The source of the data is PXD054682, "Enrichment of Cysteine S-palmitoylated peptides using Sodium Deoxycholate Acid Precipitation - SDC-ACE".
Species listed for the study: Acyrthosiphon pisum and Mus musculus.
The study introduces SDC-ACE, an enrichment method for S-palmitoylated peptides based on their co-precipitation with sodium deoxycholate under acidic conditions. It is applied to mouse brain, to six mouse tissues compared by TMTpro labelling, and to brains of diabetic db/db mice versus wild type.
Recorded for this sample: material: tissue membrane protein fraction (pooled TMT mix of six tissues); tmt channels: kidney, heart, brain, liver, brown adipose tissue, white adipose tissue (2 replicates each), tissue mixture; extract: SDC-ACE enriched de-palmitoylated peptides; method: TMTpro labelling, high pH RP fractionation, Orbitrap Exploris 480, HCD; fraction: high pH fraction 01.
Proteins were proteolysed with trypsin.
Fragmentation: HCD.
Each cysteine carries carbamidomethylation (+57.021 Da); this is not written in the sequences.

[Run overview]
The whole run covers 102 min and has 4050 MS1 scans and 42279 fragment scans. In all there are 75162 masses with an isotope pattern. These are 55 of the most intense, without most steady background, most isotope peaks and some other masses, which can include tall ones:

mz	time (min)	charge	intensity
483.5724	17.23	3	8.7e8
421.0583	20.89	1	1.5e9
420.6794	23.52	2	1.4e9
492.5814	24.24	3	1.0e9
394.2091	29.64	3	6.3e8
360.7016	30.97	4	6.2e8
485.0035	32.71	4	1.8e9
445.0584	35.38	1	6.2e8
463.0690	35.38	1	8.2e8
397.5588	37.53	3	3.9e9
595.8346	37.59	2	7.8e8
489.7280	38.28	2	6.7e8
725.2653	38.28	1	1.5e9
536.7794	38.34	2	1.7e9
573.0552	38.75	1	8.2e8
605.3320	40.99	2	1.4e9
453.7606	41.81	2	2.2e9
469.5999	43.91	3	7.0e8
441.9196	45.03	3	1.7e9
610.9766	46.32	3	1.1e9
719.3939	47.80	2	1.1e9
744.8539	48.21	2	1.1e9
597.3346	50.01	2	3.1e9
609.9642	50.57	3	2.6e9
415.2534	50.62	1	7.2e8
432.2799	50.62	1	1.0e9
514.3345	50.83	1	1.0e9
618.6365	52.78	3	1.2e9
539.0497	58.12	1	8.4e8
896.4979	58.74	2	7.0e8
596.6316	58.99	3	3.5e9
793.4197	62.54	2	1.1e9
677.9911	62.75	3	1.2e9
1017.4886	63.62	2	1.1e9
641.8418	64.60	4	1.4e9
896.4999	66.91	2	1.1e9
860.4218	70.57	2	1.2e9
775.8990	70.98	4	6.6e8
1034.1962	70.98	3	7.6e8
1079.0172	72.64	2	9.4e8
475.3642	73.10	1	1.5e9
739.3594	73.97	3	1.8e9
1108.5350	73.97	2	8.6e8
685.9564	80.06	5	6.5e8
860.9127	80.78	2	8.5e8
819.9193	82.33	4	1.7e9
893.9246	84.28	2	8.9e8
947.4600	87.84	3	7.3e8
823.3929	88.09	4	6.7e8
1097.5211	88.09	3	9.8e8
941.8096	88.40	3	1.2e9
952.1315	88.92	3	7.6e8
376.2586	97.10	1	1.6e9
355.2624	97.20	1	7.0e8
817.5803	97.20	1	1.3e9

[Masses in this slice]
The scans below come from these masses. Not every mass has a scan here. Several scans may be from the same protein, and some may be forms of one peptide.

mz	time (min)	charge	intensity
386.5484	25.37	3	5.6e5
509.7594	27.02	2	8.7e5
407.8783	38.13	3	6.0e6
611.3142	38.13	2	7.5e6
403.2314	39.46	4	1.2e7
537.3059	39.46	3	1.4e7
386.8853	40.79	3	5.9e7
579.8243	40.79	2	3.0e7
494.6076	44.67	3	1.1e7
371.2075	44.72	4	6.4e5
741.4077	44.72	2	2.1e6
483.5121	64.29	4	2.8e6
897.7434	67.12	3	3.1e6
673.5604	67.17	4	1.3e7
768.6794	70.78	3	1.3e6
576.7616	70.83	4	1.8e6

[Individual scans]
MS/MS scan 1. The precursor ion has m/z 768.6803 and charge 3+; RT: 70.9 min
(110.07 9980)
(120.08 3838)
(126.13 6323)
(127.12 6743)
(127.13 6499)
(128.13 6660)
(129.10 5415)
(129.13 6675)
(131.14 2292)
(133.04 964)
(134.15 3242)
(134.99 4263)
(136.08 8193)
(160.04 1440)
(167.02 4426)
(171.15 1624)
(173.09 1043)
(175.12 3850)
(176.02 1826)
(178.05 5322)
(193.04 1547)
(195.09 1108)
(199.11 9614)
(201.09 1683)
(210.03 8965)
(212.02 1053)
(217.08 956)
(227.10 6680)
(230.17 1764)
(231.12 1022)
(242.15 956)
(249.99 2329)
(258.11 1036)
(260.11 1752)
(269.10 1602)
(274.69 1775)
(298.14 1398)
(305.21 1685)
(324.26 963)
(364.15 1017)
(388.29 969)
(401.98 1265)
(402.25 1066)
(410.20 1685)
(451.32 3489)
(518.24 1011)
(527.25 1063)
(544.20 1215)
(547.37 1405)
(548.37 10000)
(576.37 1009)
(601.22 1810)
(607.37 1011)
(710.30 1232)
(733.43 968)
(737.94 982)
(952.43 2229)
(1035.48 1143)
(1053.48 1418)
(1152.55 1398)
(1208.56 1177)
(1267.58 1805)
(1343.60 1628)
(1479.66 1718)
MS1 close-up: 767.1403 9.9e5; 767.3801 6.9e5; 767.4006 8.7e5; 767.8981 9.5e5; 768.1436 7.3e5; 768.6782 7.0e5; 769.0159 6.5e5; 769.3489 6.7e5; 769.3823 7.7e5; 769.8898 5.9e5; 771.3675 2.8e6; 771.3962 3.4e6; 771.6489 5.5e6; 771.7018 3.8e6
What each peak is:
ion	m/z
y5	544.20
y6 +G	601.22
b2 +PE	227.10
b3 +A	298.14
b19^2+	1035.48
y2-18	217.08
a2	199.11
EAG internal	258.11
AGM internal	260.11
AEY internal	364.15
imm H	110.07
imm F	120.08
imm Y	136.08
Top hit: PEAGMAEYLFDKHTLGHGDES
ID confidence: fairly confident
Also possible: -
From: Ferritin heavy chain (Fth1, P09528)

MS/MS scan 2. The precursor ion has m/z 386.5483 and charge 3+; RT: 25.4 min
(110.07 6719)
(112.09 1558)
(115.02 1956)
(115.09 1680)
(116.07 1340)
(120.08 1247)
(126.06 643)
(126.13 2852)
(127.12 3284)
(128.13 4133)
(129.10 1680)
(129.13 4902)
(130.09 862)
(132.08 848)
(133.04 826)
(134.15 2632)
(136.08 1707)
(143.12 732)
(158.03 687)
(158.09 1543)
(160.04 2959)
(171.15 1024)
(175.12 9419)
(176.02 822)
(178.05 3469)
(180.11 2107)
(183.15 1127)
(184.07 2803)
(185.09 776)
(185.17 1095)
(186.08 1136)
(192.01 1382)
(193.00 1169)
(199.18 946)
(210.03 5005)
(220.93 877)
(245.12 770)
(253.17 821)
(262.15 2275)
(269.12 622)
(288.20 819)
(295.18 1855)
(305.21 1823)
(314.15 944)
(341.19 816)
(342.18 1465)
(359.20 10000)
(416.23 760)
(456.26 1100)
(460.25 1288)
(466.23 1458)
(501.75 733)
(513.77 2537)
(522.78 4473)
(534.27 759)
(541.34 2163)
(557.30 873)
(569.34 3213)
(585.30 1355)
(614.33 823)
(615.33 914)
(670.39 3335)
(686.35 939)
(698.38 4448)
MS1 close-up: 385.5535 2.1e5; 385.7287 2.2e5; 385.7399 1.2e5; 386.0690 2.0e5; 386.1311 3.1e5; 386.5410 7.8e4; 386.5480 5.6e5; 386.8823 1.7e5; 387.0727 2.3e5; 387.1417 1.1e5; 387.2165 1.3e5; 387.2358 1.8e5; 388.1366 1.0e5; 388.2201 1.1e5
What each peak is:
ion	m/z
y1 +R	175.12
y2 +S	262.15
y3 +P	359.20
y3^2+	180.11
y4 +T	460.25
y8^2+	466.23
y9^2+ +L	522.78
b5	569.34
b6 +E	698.38
y1-17	158.09
y2-17	245.12
y3-18	341.19
y3-17	342.18
y9-18^2+	513.77
a2	199.18
a5	541.34
a6	670.39
LRGE internal	456.26
imm R-17	112.09
Top hit: LLRGEETPSR
ID confidence: confident
Also possible: -
From: Vesicle transport protein SFT2C (Sft2d3, Q9CSV6)

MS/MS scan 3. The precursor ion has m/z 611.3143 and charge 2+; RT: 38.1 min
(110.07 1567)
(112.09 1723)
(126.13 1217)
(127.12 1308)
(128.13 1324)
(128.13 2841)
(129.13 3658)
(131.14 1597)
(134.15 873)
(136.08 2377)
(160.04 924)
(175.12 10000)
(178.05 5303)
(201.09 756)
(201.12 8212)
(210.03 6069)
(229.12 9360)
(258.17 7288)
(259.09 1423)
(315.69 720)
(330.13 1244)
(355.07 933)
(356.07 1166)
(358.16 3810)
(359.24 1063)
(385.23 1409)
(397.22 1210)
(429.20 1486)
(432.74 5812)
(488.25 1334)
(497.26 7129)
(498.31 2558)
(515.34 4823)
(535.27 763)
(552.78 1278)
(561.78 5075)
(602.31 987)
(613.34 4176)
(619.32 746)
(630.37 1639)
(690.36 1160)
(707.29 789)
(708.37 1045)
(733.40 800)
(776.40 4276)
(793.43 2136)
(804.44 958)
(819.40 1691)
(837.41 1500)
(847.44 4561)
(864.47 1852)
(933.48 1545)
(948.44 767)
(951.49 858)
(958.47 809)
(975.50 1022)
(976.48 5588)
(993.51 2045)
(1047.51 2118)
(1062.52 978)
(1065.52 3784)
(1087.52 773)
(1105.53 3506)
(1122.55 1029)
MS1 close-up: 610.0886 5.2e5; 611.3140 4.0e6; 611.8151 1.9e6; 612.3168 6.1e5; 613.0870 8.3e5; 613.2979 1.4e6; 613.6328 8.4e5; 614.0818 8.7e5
What each peak is:
ion	m/z
y1 +R	175.12
y4 +LAR	515.34
y5 +D	630.37
y5^2+	315.69
y6 +Y	793.43
y6^2+	397.22
y7 +A	864.47
y7^2+	432.74
y8 +E	993.51
y8^2+	497.26
y9 +E	1122.55
y9^2+	561.78
b2 +VE	229.12
b3 +E	358.16
b4 +A	429.20
b6 +YD	707.29
b9 +LAR	1047.51
y3-17	385.23
y4-17	498.31
y5-17	613.34
y6-17	776.40
y7-17	847.44
y8-18	975.50
y8-17	976.48
y8-18^2+	488.25
y9-17	1105.53
y9-18^2+	552.78
a2	201.12
prec-18^2+	602.31
EA internal	201.09
EE internal	259.09
EEA internal	330.13
imm R-17	112.09
imm Y	136.08
Top hit: VEEAYDLARR
ID confidence: confident
Also possible: -
From: Proteasome subunit beta type-5 (Psmb5, O55234)

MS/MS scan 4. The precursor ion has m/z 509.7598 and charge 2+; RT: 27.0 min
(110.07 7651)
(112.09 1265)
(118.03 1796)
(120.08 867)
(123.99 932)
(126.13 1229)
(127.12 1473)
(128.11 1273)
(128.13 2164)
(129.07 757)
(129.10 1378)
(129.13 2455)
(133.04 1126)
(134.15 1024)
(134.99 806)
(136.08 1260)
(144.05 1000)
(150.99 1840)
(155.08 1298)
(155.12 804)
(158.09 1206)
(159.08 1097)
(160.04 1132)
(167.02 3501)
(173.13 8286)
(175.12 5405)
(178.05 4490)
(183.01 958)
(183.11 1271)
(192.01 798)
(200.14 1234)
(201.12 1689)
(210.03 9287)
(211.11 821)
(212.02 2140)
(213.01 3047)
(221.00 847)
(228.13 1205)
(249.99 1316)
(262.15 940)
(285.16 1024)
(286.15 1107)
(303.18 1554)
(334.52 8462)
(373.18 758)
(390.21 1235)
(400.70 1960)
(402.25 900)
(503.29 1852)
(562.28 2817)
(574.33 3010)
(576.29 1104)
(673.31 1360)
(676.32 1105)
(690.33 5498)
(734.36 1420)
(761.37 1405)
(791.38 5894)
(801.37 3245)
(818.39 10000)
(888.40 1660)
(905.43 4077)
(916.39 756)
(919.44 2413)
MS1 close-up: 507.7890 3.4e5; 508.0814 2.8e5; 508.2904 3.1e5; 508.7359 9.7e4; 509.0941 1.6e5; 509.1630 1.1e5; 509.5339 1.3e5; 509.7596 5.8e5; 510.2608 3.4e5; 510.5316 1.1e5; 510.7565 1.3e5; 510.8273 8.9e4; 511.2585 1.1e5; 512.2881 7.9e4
What each peak is:
ion	m/z
y1 +R	175.12
y2 +Q	303.18
y4 +CL	576.29
y5 +N	690.33
y6 +A	761.37
y7 +G	818.39
y8 +T	919.44
b2 +VT	201.12
y1-17	158.09
y2-17	286.15
y5-17	673.31
y7-17	801.37
b2-18	183.11
a2	173.13
imm R-17	112.09
imm C(cam)	133.04
Top hit: VTGANCLQR
ID confidence: confident
Also possible: -
From: T-cell immunoglobulin and mucin domain-containing protein 4 (Timd4, Q6U7R4)

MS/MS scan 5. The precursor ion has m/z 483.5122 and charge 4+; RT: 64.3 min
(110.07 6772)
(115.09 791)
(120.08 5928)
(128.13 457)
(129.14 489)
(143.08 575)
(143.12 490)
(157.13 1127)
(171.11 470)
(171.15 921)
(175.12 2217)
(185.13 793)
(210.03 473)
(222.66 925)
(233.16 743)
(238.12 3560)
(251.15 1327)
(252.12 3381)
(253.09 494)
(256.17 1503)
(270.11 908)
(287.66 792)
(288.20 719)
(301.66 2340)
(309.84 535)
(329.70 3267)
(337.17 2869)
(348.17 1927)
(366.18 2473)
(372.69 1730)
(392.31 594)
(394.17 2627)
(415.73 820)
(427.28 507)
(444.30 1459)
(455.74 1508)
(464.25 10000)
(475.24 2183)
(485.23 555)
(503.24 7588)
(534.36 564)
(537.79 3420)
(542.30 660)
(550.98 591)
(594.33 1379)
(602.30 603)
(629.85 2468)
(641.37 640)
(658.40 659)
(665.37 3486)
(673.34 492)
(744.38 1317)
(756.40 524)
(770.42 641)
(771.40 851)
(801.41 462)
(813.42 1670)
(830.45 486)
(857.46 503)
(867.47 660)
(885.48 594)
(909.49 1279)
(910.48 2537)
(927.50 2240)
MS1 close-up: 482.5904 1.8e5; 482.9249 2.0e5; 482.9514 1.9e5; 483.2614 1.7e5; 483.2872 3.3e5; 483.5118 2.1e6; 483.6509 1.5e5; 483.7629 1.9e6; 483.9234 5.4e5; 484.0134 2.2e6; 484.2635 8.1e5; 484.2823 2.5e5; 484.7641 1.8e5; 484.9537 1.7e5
What each peak is:
ion	m/z
y1 +R	175.12
y2 +L	288.20
y3 +R	444.30
y3^2+	222.66
y5 +VD	658.40
y5^2+	329.70
y7 +GD	830.45
y7^2+	415.73
y8 +P	927.50
y8^2+	464.25
y8^3+	309.84
y9^2+ +F	537.79
y10^2+ +L	594.33
y11^2+ +A	629.85
y12^2+ +A	665.37
b2 +HL	251.15
b3 +D	366.18
b4 +H	503.24
b4^2+	252.12
b5 +V	602.30
b5^2+	301.66
b6 +A	673.34
b6^2+	337.17
b7 +A	744.38
b7^2+	372.69
b8 +L	857.46
y3-17	427.28
y4-17	542.30
y5-17	641.37
y6-17	756.40
y7-17	813.42
y8-18	909.49
y8-17	910.48
y8-17^2+	455.74
b3-18	348.17
b4-18	485.23
a4	475.24
AA-28 internal	115.09
AA internal	143.08
VA-28 internal	143.12
AL-28 internal	157.13
VA internal	171.11
AL internal	185.13
DH internal	253.09
AAL internal	256.17
PGD internal	270.11
imm H	110.07
imm F	120.08
Top hit: HLDHVAALFPGDVDRLR
ID confidence: confident
Also possible: -
From: Glycogen phosphorylase, brain form (Pygb, Q8CI94)

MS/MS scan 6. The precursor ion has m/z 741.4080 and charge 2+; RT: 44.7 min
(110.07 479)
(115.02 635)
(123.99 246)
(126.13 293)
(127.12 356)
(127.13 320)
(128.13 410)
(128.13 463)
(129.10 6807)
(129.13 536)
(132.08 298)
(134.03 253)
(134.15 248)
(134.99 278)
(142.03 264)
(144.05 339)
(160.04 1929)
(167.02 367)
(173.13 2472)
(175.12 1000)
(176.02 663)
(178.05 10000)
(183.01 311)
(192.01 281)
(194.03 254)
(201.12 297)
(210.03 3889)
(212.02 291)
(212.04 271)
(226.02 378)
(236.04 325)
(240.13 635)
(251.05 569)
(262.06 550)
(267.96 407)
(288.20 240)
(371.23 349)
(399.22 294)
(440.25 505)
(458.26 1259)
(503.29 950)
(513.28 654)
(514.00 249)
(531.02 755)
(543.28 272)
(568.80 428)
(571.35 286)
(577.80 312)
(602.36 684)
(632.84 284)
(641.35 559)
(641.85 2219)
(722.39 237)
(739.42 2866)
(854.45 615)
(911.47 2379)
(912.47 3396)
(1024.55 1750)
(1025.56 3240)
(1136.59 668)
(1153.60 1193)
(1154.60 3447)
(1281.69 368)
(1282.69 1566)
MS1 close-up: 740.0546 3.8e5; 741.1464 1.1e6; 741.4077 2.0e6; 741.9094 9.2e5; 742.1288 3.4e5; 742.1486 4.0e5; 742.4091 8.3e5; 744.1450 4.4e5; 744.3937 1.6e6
What each peak is:
ion	m/z
y1 +R	175.12
y2 +L	288.20
y4 +TN	503.29
y5 +V	602.36
y6 +H	739.42
y7 +D	854.45
y8 +G	911.47
y9 +L	1024.55
y10 +E	1153.60
y11 +K	1281.69
y11^2+	641.35
b2 +SI	201.12
b4 +KE	458.26
b5 +L	571.35
y6-17	722.39
b4-18	440.25
a2	173.13
IKE internal	371.23
imm H	110.07
Top hit: SIKELGDHVTNLR
ID confidence: confident
Also possible: -
From: Ferritin heavy chain (Fth1, P09528)

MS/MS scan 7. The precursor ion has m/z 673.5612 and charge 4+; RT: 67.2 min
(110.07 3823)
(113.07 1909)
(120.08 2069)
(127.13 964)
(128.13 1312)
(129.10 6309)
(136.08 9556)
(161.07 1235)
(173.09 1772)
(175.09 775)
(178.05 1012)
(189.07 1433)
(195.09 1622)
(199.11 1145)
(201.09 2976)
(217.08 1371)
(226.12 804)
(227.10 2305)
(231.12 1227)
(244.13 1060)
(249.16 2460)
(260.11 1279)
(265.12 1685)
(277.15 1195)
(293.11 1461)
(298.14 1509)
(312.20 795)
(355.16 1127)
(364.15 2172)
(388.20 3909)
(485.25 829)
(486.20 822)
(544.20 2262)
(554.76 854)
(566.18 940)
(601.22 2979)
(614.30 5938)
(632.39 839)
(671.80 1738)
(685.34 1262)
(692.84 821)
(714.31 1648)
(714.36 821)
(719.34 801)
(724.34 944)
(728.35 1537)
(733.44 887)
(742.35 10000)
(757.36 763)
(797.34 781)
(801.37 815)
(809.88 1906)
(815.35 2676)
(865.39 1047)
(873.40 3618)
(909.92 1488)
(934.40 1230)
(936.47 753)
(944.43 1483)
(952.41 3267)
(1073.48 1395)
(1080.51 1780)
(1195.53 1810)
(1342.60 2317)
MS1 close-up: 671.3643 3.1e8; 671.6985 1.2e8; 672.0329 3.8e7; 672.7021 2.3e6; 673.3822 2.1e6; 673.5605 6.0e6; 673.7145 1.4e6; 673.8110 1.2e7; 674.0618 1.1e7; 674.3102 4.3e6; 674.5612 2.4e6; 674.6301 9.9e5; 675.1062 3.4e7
Compared with scan 1, the neutral mass is about 387.20 Da heavier. The peaks in common include scan 1's y5 and y6. Shifted by that mass: that scan's b2 to 614.30 (b6 here), b3 to 685.34 (b7 here).
What each peak is:
ion	m/z
y5	544.20
y6 +G	601.22
y7 +L	714.31
y8 +T	815.35
y9 +H	952.41
y10 +K	1080.51
y11 +D	1195.53
y12 +F	1342.60
y12^2+	671.80
y13^2+ +L	728.35
y14^2+ +Y	809.88
y16^2+ +AE	909.92
b4	388.20
b5 +P	485.25
b6 +E	614.30
b7 +A	685.34
b8 +G	742.35
b9 +M	873.40
b10 +A	944.43
b11 +E	1073.48
y2-18	217.08
y8-18	797.34
y9-18	934.40
y13-18^2+	719.34
y15-18^2+	865.39
b8-18	724.34
a8	714.36
MG-28 internal	161.07
EA-28 internal	173.09
MG internal	189.07
GH internal	195.09
PE-28 internal	199.11
EA internal	201.09
GAP internal	226.12
PE internal	227.10
DK internal	244.13
YL-28 internal	249.16
MGA internal	260.11
EY-28 internal	265.12
YL internal	277.15
EY internal	293.11
APE internal	298.14
GAPE internal	355.16
AEY internal	364.15
PEAGM internal	486.20
imm H	110.07
imm F	120.08
imm Y	136.08
Top hit: KMGAPEAGMAEYLFDKHTLGHGDES
ID confidence: confident
Also possible: -
From: Ferritin heavy chain (Fth1, P09528)

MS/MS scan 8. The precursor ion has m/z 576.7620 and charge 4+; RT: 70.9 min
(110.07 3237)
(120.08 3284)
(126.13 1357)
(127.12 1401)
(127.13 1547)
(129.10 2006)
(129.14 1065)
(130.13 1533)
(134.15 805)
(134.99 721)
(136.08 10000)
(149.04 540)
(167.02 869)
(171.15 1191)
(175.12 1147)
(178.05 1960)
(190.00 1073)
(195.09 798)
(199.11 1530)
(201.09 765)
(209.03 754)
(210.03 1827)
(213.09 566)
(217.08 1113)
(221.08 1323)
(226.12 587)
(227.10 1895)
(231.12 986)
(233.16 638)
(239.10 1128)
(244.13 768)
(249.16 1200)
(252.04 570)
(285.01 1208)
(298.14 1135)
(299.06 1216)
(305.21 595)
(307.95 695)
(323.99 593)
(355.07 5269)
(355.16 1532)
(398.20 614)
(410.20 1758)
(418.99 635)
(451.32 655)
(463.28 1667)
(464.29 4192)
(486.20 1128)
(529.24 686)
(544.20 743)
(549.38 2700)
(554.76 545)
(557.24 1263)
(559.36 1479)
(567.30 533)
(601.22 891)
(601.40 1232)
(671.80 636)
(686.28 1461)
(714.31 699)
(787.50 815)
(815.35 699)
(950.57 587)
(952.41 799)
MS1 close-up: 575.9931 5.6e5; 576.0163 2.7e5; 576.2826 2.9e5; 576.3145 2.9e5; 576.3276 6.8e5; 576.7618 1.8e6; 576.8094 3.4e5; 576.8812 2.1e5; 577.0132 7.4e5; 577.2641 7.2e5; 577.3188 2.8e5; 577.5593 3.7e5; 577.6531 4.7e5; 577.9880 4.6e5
The same neutral mass as scan 1, at another charge and at about the same time. Recurring here: that scan's b2, b3, y5 and y6.
What each peak is:
ion	m/z
y5	544.20
y6 +G	601.22
y7 +L	714.31
y8 +T	815.35
y9 +H	952.41
y12^2+ +FDK	671.80
b2 +PE	227.10
b3 +A	298.14
b4 +G	355.16
b5 +M	486.20
b6 +A	557.24
b7 +E	686.28
y2-18	217.08
a2	199.11
a6	529.24
imm H	110.07
imm F	120.08
imm Y	136.08
Top hit: PEAGMAEYLFDKHTLGHGDES
ID confidence: confident
Also possible: -
From: Ferritin heavy chain (Fth1, P09528)

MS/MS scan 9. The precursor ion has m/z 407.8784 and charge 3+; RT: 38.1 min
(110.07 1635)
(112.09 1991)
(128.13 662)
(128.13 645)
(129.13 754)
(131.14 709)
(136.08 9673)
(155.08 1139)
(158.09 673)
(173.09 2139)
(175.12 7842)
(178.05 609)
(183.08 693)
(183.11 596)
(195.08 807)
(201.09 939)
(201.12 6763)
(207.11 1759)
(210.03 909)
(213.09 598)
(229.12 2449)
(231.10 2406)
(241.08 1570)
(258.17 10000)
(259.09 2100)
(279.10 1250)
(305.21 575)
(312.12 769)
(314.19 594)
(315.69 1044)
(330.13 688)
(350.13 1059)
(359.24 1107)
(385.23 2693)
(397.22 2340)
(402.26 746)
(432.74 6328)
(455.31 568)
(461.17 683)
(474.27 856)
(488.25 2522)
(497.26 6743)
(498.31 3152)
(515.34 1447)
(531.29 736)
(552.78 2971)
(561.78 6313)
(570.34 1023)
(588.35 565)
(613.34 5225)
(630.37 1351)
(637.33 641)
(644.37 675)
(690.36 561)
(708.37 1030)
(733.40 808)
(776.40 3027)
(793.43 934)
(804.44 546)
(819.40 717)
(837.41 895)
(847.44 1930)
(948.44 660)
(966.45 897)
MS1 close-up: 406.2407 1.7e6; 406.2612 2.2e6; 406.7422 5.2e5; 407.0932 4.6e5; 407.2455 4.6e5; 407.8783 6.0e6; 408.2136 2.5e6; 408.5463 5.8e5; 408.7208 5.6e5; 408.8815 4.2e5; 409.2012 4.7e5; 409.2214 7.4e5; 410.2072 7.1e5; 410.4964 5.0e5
Same neutral mass as scan 3, at another charge and at about the same time. Recurring here: that scan's y4, y5, y5^2+, y6, y6^2+, y7^2+, y8^2+ and y9^2+.
What each peak is:
ion	m/z
y1 +R	175.12
y3 +AR	402.26
y4 +L	515.34
y4^2+	258.17
y5 +D	630.37
y5^2+	315.69
y6 +Y	793.43
y6^2+	397.22
y7^2+ +A	432.74
y8^2+ +E	497.26
y9^2+ +E	561.78
b2 +VE	229.12
y1-17	158.09
y2-17	314.19
y3-17	385.23
y4-17	498.31
y5-17	613.34
y6-17	776.40
y7-17	847.44
y8-18^2+	488.25
y9-18^2+	552.78
a2	201.12
EA-28 internal	173.09
EA-18 internal	183.08
EA internal	201.09
EE-28 internal	231.10
EE-18 internal	241.08
EE internal	259.09
YD internal	279.10
EEA-18 internal	312.12
EEA internal	330.13
AYD internal	350.13
imm R-17	112.09
imm Y	136.08
Top hit: VEEAYDLARR
ID confidence: confident
Also possible: -
From: Proteasome subunit beta type-5 (Psmb5, O55234)

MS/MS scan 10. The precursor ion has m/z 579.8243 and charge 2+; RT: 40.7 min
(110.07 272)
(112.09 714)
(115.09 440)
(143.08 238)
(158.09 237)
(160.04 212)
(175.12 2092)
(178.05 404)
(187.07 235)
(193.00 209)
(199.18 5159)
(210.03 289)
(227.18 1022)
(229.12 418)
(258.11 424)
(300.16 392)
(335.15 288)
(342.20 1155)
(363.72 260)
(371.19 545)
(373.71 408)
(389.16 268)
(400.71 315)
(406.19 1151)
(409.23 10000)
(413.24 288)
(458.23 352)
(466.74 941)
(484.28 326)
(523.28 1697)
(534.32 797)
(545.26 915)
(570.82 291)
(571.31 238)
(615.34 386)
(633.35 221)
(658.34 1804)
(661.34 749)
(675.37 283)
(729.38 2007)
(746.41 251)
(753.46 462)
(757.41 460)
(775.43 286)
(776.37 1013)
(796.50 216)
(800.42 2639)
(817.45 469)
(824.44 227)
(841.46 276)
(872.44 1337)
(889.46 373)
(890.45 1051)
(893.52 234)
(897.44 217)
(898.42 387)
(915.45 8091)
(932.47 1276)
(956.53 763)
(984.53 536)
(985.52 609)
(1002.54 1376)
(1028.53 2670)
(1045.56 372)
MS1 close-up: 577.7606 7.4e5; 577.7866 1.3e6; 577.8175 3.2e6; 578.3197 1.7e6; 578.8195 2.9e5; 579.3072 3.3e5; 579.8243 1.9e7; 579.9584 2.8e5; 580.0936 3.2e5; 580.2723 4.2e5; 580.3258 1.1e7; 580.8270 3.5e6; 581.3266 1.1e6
What each peak is:
ion	m/z
y1 +R	175.12
y2 +C	335.15
y3 +A	406.19
y5 +LR	675.37
y6 +A	746.41
y6^2+	373.71
y7 +A	817.45
y7^2+	409.23
y8 +D	932.47
y8^2+	466.74
y9 +I	1045.56
y9^2+	523.28
b2 +II	227.18
b3 +D	342.20
b4 +A	413.24
b5 +A	484.28
b7 +LR	753.46
b9 +AC	984.53
y1-17	158.09
y3-17	389.16
y4-17	545.26
y5-17	658.34
y6-17	729.38
y7-17	800.42
y7-17^2+	400.71
y8-17	915.45
y8-17^2+	458.23
y9-17	1028.53
a2	199.18
a9	956.53
prec-18^2+	570.82
prec-17^2+	571.31
AA-28 internal	115.09
AA internal	143.08
DA internal	187.07
ID internal	229.12
DAA internal	258.11
IDA internal	300.16
IDAA internal	371.19
imm R-17	112.09
b9 isotope	985.52
Top hit: IIDAALRACR
ID confidence: confident
Also possible: -
From: Cytochrome c oxidase subunit 5A, mitochondrial (Cox5a, P12787)

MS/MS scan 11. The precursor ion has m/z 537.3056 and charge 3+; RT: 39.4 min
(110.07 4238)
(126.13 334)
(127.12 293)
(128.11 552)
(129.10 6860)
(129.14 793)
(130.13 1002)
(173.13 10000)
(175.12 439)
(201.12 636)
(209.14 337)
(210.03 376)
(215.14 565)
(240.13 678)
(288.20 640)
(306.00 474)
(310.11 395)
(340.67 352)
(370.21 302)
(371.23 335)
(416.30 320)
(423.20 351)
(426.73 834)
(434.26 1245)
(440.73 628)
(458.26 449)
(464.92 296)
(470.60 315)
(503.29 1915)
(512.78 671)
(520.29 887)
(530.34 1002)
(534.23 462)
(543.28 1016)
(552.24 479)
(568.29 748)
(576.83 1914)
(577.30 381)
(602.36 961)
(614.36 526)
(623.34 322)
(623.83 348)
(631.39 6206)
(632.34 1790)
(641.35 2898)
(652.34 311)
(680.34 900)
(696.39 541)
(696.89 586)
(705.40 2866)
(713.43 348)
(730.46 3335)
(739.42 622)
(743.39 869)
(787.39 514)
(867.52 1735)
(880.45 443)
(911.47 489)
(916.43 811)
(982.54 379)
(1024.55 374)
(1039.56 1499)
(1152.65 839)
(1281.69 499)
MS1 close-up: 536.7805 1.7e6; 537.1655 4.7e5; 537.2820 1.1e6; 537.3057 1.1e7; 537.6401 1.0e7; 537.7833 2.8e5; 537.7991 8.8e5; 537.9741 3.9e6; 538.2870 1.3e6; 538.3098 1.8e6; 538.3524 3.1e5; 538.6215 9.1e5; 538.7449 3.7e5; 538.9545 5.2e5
Against scan 6, this peptide measures about 128.09 Da heavier. The peaks in common include scan 6's b2 and b4. Moved by the same mass: scan 6's y2 to 416.30 (y3 here), y4 to 631.39 (y5 here), y5 to 730.46 (y6 here), y6 to 867.52 (y7 here), y7 to 982.54 (y8 here).
What each peak is:
ion	m/z
y3 +LRK	416.30
y4 +N	530.34
y5 +T	631.39
y6 +V	730.46
y7 +H	867.52
y7^2+	434.26
y8 +D	982.54
y9 +G	1039.56
y9^2+	520.29
y10 +L	1152.65
y10^2+	576.83
y11 +E	1281.69
y11^2+	641.35
y12^2+ +K	705.40
y12^3+	470.60
b2 +SI	201.12
b4 +KE	458.26
b7 +LGD	743.39
b8 +H	880.45
b8^2+	440.73
y1-18	129.10
y5-17	614.36
y6-17	713.43
y11-18^2+	632.34
y12-18^2+	696.39
y12-17^2+	696.89
a2	173.13
GDH internal	310.11
IKE internal	371.23
LGDH internal	423.20
imm H	110.07
Top hit: SIKELGDHVTNLRK
ID confidence: confident
Also possible: -
From: Ferritin heavy chain (Fth1, P09528)

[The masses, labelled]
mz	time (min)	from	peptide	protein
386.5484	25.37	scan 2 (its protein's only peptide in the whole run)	LLRGEETPSR	Sft2d3 (rests on one peptide)
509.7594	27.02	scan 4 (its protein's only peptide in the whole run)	VTGANCLQR	Timd4 (rests on one peptide)
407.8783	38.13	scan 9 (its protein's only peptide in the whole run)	VEEAYDLARR	Psmb5 (rests on one peptide)
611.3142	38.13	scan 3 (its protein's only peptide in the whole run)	VEEAYDLARR	Psmb5 (rests on one peptide)
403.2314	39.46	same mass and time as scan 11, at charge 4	SIKELGDHVTNLRK	Fth1
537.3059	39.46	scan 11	SIKELGDHVTNLRK	Fth1
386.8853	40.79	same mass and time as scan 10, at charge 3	IIDAALRACR	Cox5a
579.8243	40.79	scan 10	IIDAALRACR	Cox5a
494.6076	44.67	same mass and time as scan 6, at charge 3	SIKELGDHVTNLR	Fth1
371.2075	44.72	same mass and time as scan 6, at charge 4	SIKELGDHVTNLR	Fth1
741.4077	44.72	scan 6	SIKELGDHVTNLR	Fth1
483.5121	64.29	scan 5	HLDHVAALFPGDVDRLR	Pygb
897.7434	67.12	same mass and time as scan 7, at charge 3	KMGAPEAGMAEYLFDKHTLGHGDES	Fth1
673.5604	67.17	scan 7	KMGAPEAGMAEYLFDKHTLGHGDES	Fth1
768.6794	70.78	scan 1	PEAGMAEYLFDKHTLGHGDES	Fth1
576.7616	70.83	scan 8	PEAGMAEYLFDKHTLGHGDES	Fth1

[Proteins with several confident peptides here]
- Scans 1, 6, 7, 8 and 11: 4 peptides of Ferritin heavy chain (Fth1, P09528). These scans cover residues 145-182 of its 182 residues.